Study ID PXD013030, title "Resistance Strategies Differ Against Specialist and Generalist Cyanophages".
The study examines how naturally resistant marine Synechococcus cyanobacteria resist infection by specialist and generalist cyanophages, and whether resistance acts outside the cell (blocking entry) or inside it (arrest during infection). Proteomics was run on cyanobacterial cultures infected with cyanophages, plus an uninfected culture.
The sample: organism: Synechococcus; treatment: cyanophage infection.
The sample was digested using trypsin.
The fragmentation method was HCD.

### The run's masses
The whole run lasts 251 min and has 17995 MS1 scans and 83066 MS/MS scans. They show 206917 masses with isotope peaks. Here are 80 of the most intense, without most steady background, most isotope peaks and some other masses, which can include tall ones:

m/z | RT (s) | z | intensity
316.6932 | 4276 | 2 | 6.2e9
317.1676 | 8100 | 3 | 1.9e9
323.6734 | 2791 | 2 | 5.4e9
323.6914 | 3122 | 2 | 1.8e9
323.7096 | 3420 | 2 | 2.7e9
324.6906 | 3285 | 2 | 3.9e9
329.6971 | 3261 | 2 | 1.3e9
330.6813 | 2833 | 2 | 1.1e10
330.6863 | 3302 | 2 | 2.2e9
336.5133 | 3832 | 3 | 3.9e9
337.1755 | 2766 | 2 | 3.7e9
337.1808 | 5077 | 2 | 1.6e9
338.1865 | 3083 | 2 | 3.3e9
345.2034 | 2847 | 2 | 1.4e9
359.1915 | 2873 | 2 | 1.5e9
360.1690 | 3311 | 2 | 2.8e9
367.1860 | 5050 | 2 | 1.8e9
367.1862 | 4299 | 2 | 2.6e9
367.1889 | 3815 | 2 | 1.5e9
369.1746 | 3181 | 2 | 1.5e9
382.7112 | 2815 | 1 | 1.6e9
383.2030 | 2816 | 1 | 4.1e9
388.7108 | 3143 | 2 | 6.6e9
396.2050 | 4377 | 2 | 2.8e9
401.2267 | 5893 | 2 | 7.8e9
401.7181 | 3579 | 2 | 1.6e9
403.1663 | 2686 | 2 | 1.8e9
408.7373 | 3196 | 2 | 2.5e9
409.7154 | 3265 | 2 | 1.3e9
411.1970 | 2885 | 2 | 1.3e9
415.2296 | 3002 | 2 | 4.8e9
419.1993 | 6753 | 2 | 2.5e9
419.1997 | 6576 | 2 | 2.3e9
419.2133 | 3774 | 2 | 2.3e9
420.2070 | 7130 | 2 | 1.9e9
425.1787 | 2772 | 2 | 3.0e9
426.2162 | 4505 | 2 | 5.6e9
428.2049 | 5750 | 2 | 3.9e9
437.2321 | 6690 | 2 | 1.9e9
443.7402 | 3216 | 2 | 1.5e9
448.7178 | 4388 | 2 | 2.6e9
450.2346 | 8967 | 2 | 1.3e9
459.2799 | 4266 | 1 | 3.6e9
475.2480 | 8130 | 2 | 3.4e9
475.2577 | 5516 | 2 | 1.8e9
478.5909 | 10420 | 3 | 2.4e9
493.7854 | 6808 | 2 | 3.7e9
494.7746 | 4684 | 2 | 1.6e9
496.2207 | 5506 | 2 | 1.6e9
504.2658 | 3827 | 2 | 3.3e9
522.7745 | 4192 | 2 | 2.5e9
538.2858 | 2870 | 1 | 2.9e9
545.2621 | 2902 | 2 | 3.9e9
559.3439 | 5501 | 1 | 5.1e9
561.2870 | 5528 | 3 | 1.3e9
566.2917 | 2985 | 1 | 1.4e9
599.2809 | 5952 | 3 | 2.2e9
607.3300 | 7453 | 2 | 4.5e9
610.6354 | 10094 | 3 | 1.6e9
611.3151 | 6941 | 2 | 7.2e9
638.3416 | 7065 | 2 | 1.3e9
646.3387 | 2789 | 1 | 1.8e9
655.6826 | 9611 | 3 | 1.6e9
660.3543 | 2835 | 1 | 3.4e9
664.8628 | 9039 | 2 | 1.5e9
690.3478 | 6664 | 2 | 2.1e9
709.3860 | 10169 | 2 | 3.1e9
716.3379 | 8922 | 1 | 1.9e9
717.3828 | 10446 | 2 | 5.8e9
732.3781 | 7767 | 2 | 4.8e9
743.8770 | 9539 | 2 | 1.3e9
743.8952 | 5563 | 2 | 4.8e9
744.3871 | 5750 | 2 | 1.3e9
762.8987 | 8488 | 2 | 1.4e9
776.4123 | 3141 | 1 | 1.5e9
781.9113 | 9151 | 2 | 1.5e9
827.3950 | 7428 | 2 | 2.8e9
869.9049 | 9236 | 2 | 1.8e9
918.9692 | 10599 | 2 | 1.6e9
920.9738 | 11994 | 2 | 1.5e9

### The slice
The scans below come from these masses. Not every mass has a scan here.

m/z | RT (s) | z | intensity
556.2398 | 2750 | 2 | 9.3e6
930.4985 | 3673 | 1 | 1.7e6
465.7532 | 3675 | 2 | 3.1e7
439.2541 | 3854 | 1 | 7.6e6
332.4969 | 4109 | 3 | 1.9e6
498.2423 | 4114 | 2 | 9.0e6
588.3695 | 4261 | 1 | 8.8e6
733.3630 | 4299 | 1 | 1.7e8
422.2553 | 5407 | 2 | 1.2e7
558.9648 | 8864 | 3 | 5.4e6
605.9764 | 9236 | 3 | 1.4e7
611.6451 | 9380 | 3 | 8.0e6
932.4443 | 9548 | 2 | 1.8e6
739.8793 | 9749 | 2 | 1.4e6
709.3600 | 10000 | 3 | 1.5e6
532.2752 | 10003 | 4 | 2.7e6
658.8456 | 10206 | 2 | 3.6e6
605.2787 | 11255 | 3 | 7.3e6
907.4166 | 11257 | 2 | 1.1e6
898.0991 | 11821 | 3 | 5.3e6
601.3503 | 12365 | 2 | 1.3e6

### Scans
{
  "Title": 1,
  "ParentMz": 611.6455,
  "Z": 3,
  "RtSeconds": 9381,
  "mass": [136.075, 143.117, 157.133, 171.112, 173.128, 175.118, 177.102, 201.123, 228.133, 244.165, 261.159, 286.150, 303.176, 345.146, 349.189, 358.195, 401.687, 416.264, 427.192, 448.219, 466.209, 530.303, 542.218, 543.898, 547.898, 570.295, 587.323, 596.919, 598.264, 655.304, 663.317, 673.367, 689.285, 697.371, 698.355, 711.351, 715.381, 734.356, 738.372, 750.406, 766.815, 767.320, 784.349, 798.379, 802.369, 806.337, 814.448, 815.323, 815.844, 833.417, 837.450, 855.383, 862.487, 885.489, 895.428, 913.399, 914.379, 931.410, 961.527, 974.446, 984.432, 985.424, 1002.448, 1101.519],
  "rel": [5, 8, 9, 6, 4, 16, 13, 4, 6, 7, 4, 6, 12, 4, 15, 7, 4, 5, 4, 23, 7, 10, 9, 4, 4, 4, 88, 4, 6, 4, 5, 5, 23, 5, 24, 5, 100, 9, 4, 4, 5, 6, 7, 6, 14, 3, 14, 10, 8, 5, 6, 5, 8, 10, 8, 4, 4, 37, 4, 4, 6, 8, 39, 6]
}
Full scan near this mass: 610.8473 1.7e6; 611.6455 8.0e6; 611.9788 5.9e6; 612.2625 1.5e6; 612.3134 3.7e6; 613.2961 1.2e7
Peak labels: 175.118 y1+; 303.176 y2+; 416.264 y3+; 530.303 y4+; 587.323 y5+; 715.381 y6+; 358.195 y6++; 814.448 y7+; 885.489 y8+; 261.159 b2+; 286.150 y2-NH3+; 570.295 y5-NH3+; 698.355 y6-NH3+; 734.356 y13-NH3++; 143.117 internal-AV-CO; 171.112 internal-AV; 173.128 internal-LS-CO; 201.123 internal-LS; 228.133 internal-VQ
Sequence: FLSQNDLEAVQGNIQR as its M+1 isotope [moderate]; alternatively FLSQN[Deamidated]DLEAVQGNIQR [very weak]; alternatively FLSQ[Deamidated]NDLEAVQGNIQR [very weak]

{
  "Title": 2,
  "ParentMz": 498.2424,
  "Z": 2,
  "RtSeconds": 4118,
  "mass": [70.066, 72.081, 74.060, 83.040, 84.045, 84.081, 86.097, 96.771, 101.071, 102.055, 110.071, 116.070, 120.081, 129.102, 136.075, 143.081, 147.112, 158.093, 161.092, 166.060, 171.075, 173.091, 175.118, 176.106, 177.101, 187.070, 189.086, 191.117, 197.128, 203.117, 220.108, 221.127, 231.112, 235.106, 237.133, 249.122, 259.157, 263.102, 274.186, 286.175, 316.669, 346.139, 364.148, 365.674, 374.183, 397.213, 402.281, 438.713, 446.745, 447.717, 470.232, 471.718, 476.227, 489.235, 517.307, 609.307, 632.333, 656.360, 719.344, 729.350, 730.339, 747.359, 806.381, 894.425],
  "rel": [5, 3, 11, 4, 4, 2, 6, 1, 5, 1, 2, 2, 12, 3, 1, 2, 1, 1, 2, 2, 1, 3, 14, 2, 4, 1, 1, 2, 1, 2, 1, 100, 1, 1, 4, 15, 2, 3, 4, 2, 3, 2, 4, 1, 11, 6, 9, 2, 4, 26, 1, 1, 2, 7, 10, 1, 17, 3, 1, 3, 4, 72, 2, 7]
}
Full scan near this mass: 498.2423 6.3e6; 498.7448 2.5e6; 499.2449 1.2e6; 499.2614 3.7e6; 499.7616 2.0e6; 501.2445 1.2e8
Peak labels: 175.118 y1+; 274.186 y2+; 402.281 y3+; 517.307 y4+; 259.157 y4++; 632.333 y5+; 316.669 y5++; 747.359 y6+; 374.183 y6++; 894.425 y7+; 447.717 y7++; 249.122 b2+; 364.148 b3+; 158.093 y1-NH3+; 729.350 y6-H2O+; 730.339 y6-NH3+; 365.674 y6-NH3++; 438.713 y7-H2O++; 231.112 b2-H2O+; 346.139 b3-H2O+; 74.060 a1+; 221.127 a2+; 489.235 prec-H2O++; 235.106 internal-FD-CO; 263.102 internal-FD; 72.081 imm V; 84.081 imm K-NH3; 120.081 imm F
Sequence: TFDDDKVR [very strong]

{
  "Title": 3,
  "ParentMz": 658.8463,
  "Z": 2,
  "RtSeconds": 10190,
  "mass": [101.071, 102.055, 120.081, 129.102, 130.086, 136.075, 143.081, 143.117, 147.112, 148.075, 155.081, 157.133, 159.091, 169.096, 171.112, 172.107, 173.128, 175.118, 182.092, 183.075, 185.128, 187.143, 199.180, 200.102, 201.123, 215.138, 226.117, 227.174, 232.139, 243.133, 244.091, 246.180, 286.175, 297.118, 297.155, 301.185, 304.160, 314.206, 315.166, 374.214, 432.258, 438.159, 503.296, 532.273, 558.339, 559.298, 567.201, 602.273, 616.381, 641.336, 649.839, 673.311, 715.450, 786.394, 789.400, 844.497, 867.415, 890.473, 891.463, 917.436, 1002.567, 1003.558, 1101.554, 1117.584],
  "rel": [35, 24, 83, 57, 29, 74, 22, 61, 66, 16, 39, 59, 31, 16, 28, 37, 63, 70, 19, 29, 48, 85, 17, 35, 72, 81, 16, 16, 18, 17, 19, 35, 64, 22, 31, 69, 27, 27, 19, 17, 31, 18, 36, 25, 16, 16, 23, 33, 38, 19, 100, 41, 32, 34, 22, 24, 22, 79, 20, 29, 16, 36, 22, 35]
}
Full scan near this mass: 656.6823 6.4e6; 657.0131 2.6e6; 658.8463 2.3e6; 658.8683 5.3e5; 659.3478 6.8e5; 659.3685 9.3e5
Peak labels: 147.112 y1+; 246.180 y2+; 432.258 y3+; 503.296 y4+; 616.381 y5+; 715.450 y6+; 844.497 y7+; 1002.567 y9+; 1117.584 y10+; 559.298 y10++; 200.102 b2+; 129.102 y1-H2O+; 130.086 y1-NH3+; 182.092 b2-H2O+; 183.075 b2-NH3+; 297.118 b3-H2O+; 867.415 b9-H2O+; 101.071 a1+; 172.107 a2+; 649.839 prec-H2O++; 244.091 internal-AN[Deamidated]G; 102.055 imm E; 159.091 imm W
Sequence: QAN[Deamidated]GTEVIAWVK [strong]

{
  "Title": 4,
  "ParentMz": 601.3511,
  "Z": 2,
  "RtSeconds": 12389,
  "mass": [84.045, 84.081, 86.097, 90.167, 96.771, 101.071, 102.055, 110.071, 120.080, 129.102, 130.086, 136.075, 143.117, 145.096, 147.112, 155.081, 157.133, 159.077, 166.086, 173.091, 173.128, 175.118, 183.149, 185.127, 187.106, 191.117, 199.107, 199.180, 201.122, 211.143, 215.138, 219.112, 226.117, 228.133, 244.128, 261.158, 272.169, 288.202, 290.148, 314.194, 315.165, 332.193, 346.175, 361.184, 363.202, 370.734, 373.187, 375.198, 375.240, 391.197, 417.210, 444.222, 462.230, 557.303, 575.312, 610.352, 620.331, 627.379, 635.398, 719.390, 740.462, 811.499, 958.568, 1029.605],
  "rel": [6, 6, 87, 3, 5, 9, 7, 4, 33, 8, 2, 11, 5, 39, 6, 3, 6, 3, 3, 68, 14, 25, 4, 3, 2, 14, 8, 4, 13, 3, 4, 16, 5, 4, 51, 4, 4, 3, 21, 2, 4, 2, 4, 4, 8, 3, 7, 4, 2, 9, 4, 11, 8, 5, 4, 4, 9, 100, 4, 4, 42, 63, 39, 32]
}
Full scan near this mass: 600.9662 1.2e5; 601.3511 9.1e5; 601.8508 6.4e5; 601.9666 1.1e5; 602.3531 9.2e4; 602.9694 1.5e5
Peak labels: 175.118 y1+; 627.379 y5+; 314.194 y5++; 740.462 y6+; 370.734 y6++; 811.499 y7+; 958.568 y8+; 1029.605 y9+; 173.091 b2+; 244.128 b3+; 391.197 b4+; 462.230 b5+; 575.312 b6+; 610.352 y5-NH3+; 155.081 b2-H2O+; 226.117 b3-H2O+; 373.187 b4-H2O+; 444.222 b5-H2O+; 557.303 b6-H2O+; 145.096 a2+; 363.202 a4+; 157.133 internal-AL-CO; 183.149 internal-LP-CO; 185.127 internal-AL; 191.117 internal-AF-CO; 211.143 internal-LP; 219.112 internal-AF; 290.148 internal-AAF; 332.193 internal-FAL; 361.184 internal-AAFA; 84.045 imm E-H2O; 86.097 imm L/I; 102.055 imm E; 120.080 imm F
Sequence: TAAFALPLIER [weak]; alternatively TAAFALPLLER [weak]

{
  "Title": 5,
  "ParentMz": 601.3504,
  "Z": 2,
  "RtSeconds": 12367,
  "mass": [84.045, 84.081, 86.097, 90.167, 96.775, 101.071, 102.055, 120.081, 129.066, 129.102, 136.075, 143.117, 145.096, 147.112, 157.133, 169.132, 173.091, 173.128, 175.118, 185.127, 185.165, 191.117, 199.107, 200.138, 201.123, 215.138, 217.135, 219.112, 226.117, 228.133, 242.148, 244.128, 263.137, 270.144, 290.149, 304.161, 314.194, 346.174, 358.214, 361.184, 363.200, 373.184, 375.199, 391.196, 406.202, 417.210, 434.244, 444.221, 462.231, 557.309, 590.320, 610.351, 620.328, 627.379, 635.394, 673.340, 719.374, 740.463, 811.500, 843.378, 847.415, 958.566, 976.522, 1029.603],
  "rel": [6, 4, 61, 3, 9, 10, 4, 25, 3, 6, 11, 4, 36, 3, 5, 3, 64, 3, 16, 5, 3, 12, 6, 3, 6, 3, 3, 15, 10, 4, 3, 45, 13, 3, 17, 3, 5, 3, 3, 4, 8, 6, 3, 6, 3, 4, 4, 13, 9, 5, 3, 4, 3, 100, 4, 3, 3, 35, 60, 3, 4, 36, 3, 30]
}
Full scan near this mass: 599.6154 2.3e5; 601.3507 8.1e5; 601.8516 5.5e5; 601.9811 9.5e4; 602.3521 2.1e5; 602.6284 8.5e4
Peak labels: 175.118 y1+; 304.161 y2+; 627.379 y5+; 314.194 y5++; 740.463 y6+; 811.500 y7+; 958.566 y8+; 1029.603 y9+; 173.091 b2+; 244.128 b3+; 391.196 b4+; 462.231 b5+; 610.351 y5-NH3+; 226.117 b3-H2O+; 373.184 b4-H2O+; 444.221 b5-H2O+; 557.309 b6-H2O+; 145.096 a2+; 363.200 a4+; 157.133 internal-AL-CO; 185.127 internal-AL; 191.117 internal-AF-CO; 219.112 internal-AF; 290.149 internal-AAF; 361.184 internal-AAFA; 84.045 imm E-H2O; 86.097 imm L/I; 102.055 imm E; 120.081 imm F
Sequence: TAAFALPLIER [weak]; alternatively TAAFALPLLER [weak]

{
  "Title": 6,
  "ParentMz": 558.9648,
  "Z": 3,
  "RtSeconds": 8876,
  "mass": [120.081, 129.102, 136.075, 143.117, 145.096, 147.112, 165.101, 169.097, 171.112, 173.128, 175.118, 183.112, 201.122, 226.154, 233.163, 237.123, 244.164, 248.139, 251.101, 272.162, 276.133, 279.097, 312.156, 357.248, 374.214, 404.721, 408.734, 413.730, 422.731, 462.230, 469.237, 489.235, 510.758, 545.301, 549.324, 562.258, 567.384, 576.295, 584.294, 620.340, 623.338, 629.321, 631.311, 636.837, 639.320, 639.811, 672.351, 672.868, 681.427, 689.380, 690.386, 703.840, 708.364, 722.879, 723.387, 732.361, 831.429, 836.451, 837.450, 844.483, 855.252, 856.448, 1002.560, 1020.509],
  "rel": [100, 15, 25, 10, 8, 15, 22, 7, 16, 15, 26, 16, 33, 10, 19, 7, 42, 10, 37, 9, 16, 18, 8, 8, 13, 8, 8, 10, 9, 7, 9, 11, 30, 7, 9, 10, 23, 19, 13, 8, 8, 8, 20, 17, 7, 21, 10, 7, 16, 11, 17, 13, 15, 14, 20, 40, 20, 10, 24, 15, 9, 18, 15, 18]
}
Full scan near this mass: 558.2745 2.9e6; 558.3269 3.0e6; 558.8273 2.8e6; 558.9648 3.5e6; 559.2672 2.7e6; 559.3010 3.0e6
Peak labels: -
Sequence: no peptide assigned

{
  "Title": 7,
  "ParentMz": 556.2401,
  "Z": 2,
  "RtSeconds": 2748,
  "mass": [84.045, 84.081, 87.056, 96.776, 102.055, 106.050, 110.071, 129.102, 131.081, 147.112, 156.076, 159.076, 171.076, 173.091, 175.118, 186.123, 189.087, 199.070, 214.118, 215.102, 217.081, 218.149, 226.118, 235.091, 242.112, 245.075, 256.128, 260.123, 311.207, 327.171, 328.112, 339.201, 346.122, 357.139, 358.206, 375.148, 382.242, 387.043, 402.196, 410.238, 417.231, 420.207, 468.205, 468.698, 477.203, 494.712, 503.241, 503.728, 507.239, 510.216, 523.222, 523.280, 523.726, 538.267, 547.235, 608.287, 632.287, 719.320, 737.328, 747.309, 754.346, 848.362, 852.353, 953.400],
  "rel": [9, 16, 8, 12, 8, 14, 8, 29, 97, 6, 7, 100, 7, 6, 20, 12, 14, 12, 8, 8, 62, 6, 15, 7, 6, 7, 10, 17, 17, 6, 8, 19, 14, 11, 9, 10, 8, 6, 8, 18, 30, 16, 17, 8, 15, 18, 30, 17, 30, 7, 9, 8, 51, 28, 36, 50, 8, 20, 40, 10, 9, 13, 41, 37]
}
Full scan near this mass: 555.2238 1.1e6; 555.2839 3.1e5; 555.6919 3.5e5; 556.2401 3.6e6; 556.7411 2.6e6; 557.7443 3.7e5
Peak labels: 106.050 y1+; 235.091 y2+; 420.207 y3+; 507.239 y4+; 608.287 y5+; 737.328 y6+; 852.353 y7+; 953.400 y8+; 477.203 y8++; 159.076 b2+; 260.123 b3+; 375.148 b4+; 217.081 y2-H2O+; 402.196 y3-H2O+; 719.320 y6-H2O+; 468.205 y8-H2O++; 242.112 b3-H2O+; 357.139 b4-H2O+; 494.712 b9-H2O++; 131.081 a2+; 547.235 prec-H2O++; 171.076 internal-TS-H2O; 173.091 internal-AT; 189.087 internal-TS; 245.075 internal-DE; 328.112 internal-TDE-H2O; 346.122 internal-TDE; 503.241 internal-ETSK[Carbamidomethyl]; 84.045 imm E-H2O; 102.055 imm E
Sequence: SATDETSK[Carbamidomethyl]ES [strong]

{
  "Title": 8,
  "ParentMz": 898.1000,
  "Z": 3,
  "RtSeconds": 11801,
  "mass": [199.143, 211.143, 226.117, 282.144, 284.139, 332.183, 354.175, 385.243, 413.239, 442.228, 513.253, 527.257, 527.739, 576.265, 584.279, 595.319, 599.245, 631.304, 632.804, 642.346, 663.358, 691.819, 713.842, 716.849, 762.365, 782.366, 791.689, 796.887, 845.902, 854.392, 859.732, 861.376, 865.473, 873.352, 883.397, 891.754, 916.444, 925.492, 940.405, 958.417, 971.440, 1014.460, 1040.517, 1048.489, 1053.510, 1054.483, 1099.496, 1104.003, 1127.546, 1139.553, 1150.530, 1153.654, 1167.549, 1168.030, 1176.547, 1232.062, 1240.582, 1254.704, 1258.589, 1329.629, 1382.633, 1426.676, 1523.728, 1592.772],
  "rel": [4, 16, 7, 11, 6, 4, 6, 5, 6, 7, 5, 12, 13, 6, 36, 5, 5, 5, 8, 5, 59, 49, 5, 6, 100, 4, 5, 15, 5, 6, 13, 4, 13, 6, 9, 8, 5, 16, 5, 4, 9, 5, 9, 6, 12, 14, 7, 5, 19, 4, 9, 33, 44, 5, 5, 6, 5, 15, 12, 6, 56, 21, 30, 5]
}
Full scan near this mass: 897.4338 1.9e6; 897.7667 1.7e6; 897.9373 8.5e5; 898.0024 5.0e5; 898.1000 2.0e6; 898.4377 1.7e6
Peak labels: 663.358 y5+; 332.183 y5++; 925.492 y7+; 1040.517 y8+; 1127.546 y9+; 1258.589 y10+; 1329.629 y11+; 1426.676 y12+; 713.842 y12++; 211.143 b2+; 595.319 b5+; 916.444 b8+; 1053.510 b9+; 527.257 b9++; 1167.549 b10+; 584.279 b10++; 1240.582 y10-H2O+; 1150.530 b10-NH3+; 1139.553 a10+; 354.175 internal-PQQ
Sequence: LPQQQYTGHNVPAMSDYVPFRPF [very strong]

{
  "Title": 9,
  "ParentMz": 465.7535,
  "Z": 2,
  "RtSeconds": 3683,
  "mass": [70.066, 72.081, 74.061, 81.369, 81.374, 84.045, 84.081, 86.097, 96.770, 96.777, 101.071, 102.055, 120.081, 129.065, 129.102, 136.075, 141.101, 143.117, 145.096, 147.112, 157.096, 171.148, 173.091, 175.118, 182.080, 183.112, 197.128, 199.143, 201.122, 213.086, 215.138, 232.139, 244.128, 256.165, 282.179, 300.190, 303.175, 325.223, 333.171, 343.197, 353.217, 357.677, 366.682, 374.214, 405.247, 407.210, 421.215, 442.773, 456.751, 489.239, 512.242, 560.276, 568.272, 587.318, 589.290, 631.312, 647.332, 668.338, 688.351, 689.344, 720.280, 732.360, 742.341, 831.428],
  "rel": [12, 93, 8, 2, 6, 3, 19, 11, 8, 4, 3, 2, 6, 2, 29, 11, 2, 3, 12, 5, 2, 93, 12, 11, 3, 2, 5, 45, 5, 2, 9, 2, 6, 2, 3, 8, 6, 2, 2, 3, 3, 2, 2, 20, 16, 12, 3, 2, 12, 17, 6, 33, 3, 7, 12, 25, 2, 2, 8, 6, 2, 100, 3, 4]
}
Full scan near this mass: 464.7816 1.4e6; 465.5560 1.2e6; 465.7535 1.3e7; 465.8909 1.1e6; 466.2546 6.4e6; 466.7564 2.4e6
Peak labels: 175.118 y1+; 232.139 y2+; 303.175 y3+; 374.214 y4+; 489.239 y5+; 560.276 y6+; 631.312 y7+; 732.360 y8+; 366.682 y8++; 831.428 y9+; 199.143 b2+; 300.190 b3+; 357.677 y8-H2O++; 407.210 y9-H2O++; 282.179 b3-H2O+; 353.217 b4-H2O+; 171.148 a2+; 456.751 prec-H2O++; 101.071 internal-AG-CO; 129.065 internal-AG; 145.096 internal-TA-CO; 173.091 internal-TA; 183.112 internal-VT-H2O; 201.122 internal-VT; 244.128 internal-TAA; 343.197 internal-VTAA; 72.081 imm V; 74.061 imm T
Sequence: VVTAADAAGR [very strong]

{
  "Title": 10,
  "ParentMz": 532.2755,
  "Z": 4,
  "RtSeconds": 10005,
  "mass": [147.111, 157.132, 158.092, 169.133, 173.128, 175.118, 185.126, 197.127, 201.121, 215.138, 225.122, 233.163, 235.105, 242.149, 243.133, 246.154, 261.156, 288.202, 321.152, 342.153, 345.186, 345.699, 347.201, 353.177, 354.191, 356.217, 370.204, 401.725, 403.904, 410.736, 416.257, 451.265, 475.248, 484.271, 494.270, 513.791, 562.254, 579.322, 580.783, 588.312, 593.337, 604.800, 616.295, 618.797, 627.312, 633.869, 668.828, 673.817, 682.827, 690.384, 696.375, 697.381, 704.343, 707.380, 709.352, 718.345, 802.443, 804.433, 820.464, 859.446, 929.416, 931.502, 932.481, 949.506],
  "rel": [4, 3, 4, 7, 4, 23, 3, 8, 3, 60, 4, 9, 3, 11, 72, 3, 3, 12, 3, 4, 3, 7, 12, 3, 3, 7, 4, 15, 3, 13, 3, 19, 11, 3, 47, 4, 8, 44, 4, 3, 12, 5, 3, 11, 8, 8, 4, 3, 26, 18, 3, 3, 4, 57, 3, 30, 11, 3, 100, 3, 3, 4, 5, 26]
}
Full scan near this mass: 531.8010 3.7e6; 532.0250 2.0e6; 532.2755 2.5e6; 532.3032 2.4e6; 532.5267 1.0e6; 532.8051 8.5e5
Peak labels: 175.118 y1+; 246.154 y2+; 347.201 y3+; 494.270 y4+; 593.337 y5+; 690.384 y6+; 345.699 y6++; 342.153 b3+; 929.416 b8+; 562.254 b10++; 618.797 b11++; 682.827 b12++; 718.345 b13++; 627.312 b17+++; 158.092 y1-NH3+; 673.817 b12-H2O++; 370.204 internal-GLQA
Sequence: FGHC[Carbamidomethyl]SLNIHGLQAPVFTAR as its M+1 isotope [very strong]

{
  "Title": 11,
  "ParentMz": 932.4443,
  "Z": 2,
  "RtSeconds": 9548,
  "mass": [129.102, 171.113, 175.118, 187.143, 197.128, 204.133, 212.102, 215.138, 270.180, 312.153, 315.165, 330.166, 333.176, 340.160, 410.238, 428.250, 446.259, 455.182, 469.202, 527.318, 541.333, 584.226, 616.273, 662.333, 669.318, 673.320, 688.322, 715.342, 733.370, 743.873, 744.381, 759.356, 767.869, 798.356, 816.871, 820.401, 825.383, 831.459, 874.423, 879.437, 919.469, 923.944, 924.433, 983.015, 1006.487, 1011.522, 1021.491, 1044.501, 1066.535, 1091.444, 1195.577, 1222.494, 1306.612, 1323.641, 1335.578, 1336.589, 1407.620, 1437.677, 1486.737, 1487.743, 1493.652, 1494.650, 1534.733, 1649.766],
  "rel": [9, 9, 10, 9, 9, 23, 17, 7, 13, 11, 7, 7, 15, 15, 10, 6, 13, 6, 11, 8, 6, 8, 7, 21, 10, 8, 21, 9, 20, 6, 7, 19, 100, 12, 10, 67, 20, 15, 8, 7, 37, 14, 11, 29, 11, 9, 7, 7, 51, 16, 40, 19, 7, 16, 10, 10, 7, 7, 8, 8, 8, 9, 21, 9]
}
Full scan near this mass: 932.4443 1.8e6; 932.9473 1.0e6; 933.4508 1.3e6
Peak labels: 175.118 y1+; 688.322 y6+; 1222.494 y11+; 1335.578 y12+; 1493.652 y14+; 171.113 b2+; 270.180 b3+; 527.318 b6+; 1336.589 y12+ 13C; 1494.650 y14+ 13C
Sequence: VAVVSAIMSSNDPEEASR as its M+2 isotope [strong]

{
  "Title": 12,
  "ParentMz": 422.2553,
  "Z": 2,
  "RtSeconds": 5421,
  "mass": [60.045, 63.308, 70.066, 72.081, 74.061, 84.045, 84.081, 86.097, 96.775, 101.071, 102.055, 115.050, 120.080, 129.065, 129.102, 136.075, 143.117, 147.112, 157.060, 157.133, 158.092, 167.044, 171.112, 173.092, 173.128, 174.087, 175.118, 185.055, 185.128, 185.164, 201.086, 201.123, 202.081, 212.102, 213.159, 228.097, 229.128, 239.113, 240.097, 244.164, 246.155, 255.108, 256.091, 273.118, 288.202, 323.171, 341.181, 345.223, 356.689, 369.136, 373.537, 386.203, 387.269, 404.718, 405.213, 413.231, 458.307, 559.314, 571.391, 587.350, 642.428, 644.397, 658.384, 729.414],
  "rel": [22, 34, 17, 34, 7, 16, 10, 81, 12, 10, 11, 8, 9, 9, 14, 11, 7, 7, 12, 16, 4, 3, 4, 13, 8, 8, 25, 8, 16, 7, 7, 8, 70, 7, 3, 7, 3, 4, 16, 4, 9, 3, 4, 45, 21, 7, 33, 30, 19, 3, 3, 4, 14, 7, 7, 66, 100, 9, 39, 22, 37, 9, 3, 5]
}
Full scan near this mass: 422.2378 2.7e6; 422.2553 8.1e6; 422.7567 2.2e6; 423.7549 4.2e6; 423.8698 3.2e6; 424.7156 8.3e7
Peak labels: 175.118 y1+; 246.155 y2+; 345.223 y3+; 458.307 y4+; 571.391 y5+; 642.428 y6+; 202.081 b2+; 273.118 b3+; 386.203 b4+; 158.092 y1-NH3+; 229.128 y2-NH3+; 185.055 b2-NH3+; 255.108 b3-H2O+; 256.091 b3-NH3+; 60.045 a1+; 174.087 a2+; 143.117 internal-VA-CO; 157.133 internal-AI-CO; 171.112 internal-VA; 185.128 internal-AI; 185.164 internal-LV-CO; 213.159 internal-LV; 72.081 imm V; 86.097 imm L/I
Sequence: SNAILVAR [very strong]

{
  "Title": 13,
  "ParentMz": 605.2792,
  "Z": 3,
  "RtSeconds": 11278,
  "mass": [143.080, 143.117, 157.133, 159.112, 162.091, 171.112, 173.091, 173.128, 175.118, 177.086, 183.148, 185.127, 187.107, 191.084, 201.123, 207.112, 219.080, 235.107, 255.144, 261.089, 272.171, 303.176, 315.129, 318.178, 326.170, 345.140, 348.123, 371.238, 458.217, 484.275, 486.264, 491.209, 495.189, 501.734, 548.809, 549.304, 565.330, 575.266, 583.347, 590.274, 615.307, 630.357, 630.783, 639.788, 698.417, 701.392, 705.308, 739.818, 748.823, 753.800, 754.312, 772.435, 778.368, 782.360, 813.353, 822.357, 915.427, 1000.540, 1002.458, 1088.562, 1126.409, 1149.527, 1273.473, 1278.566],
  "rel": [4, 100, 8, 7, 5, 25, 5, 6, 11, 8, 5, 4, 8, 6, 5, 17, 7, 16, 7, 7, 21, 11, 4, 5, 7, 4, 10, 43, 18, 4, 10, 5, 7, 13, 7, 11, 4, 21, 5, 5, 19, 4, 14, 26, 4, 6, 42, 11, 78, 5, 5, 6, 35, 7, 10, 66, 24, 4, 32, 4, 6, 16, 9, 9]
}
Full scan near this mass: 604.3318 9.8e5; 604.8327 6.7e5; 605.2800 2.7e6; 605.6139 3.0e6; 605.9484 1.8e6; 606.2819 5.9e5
Peak labels: 175.118 y1+; 272.171 y2+; 371.238 y3+; 486.264 y4+; 615.307 y5+; 778.368 y6+; 915.427 y7+; 458.217 y7++; 1002.458 y8+; 501.734 y8++; 1149.527 y9+; 575.266 y9++; 1278.566 y10+; 639.788 y10++; 705.308 y11++; 748.823 y12++; 822.357 y13++; 171.112 b2+; 318.178 b3+; 255.144 y2-NH3+; 630.783 y10-H2O++; 739.818 y12-H2O++; 813.353 y13-H2O++; 143.117 a2+; 191.084 internal-SM-CO; 207.112 internal-FS-CO; 219.080 internal-SM; 235.107 internal-FS; 261.089 internal-ME; 348.123 internal-SME; 495.189 internal-FSME
Sequence: GIFSMEFSHYEDVPR [strong]; alternatively GIFSMEFSHYDEVPR [very weak]

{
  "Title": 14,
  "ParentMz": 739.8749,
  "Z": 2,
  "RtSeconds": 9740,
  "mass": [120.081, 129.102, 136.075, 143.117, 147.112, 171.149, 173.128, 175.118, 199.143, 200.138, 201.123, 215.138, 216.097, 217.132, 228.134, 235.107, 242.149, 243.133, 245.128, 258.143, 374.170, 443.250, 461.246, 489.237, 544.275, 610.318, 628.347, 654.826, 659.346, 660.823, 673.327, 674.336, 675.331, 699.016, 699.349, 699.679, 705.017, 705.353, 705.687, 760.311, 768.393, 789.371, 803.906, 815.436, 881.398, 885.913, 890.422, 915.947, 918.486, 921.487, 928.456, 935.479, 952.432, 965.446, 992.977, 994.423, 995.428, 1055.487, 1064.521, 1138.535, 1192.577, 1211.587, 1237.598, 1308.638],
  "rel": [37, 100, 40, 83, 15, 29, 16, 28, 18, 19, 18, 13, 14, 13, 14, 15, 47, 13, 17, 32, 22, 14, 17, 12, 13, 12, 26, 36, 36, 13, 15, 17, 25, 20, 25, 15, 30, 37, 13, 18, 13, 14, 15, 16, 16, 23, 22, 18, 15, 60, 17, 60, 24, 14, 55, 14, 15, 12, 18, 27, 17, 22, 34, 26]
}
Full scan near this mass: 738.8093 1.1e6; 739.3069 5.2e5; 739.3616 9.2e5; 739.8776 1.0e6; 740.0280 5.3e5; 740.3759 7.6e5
Peak labels: 175.118 y1+; 881.398 y7+; 952.432 y8+; 1138.535 y10+; 1237.598 y11+; 242.149 b2+; 136.075 imm Y
Sequence: IQVSVAYELDGER [strong]

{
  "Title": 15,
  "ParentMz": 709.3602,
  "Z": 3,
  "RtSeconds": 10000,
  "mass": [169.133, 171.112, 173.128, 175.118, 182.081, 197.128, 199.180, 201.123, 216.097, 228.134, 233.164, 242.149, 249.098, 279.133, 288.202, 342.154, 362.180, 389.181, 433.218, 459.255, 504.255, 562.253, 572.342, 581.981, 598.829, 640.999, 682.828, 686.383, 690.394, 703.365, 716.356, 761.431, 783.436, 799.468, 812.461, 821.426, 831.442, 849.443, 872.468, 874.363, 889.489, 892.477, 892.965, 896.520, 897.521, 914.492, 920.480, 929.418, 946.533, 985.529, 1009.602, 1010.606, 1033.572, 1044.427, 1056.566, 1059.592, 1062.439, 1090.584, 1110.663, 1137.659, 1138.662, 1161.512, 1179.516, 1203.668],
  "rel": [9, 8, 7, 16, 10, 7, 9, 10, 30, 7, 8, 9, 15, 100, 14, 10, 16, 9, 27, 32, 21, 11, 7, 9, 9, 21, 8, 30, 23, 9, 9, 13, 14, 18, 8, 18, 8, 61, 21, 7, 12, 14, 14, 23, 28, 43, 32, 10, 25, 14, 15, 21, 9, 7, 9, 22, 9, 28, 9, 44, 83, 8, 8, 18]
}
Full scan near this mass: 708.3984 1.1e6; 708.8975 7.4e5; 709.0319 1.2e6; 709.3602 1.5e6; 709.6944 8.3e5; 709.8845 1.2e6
Peak labels: 175.118 y1+; 690.394 y6+; 761.431 y7+; 889.489 y8+; 1059.592 y10+; 598.829 y11++; 812.461 y15++; 892.477 y16++; 640.999 y17+++; 342.154 b3+; 929.418 b8+; 562.253 b10++; 682.828 b12++; 872.468 y8-NH3+; 985.529 y9-NH3+; 703.365 prec-NH3+++
Sequence: FGHC[Carbamidomethyl]SLNIHGLQAPVFTAR as its M+1 isotope [very strong]

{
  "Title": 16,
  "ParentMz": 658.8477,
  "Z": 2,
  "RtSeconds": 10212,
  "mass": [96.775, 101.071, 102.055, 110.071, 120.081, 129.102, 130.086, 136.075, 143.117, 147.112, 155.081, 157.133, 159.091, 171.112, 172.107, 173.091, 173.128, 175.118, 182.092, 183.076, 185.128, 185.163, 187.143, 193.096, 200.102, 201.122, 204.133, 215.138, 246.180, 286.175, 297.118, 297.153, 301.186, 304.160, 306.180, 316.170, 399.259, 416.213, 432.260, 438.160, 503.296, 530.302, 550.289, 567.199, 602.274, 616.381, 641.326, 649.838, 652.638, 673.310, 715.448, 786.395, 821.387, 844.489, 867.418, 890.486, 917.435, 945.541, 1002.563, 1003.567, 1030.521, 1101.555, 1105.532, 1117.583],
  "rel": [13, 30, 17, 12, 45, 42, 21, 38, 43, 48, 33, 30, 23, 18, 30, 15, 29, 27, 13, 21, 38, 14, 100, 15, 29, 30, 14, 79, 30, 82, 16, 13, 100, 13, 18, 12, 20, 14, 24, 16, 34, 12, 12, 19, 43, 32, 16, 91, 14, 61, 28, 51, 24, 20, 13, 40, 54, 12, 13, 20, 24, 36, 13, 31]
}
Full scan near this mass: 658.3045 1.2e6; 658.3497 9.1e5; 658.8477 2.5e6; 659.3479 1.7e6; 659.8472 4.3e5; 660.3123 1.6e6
Same precursor as scan 3 and at about the same time. The peaks in common include scan 3's y2+, y3+, y4+, y5+, y6+, y7+, y9+ and y10+.
Peak labels: 147.112 y1+; 246.180 y2+; 432.260 y3+; 503.296 y4+; 616.381 y5+; 715.448 y6+; 844.489 y7+; 945.541 y8+; 1002.563 y9+; 1117.583 y10+; 200.102 b2+; 129.102 y1-H2O+; 130.086 y1-NH3+; 550.289 y10-H2O++; 182.092 b2-H2O+; 183.076 b2-NH3+; 297.118 b3-H2O+; 867.418 b9-H2O+; 101.071 a1+; 172.107 a2+; 649.838 prec-H2O++; 102.055 imm E; 159.091 imm W
Sequence: QAN[Deamidated]GTEVIAWVK [strong]

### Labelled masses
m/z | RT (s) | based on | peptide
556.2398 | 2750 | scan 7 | SATDETSK[Carbamidomethyl]ES
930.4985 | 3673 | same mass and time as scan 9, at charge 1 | VVTAADAAGR
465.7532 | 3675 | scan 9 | VVTAADAAGR
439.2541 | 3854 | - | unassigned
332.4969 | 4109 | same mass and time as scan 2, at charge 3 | TFDDDKVR
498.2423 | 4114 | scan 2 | TFDDDKVR
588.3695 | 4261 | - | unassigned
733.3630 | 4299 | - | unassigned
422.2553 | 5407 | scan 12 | SNAILVAR
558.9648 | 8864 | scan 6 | unassigned
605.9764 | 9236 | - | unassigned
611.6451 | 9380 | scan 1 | FLSQNDLEAVQGNIQR as its M+1 isotope (uncertain)
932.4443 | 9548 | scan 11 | VAVVSAIMSSNDPEEASR as its M+2 isotope
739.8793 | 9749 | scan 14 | IQVSVAYELDGER
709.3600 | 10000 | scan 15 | FGHC[Carbamidomethyl]SLNIHGLQAPVFTAR as its M+1 isotope
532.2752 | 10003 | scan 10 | FGHC[Carbamidomethyl]SLNIHGLQAPVFTAR as its M+1 isotope
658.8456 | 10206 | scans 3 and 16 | QAN[Deamidated]GTEVIAWVK
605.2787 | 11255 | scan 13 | GIFSMEFSHYEDVPR
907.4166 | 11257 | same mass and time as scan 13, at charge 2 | GIFSMEFSHYEDVPR
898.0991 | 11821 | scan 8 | LPQQQYTGHNVPAMSDYVPFRPF
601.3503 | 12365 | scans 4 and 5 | TAAFALPLIER (I or L uncertain)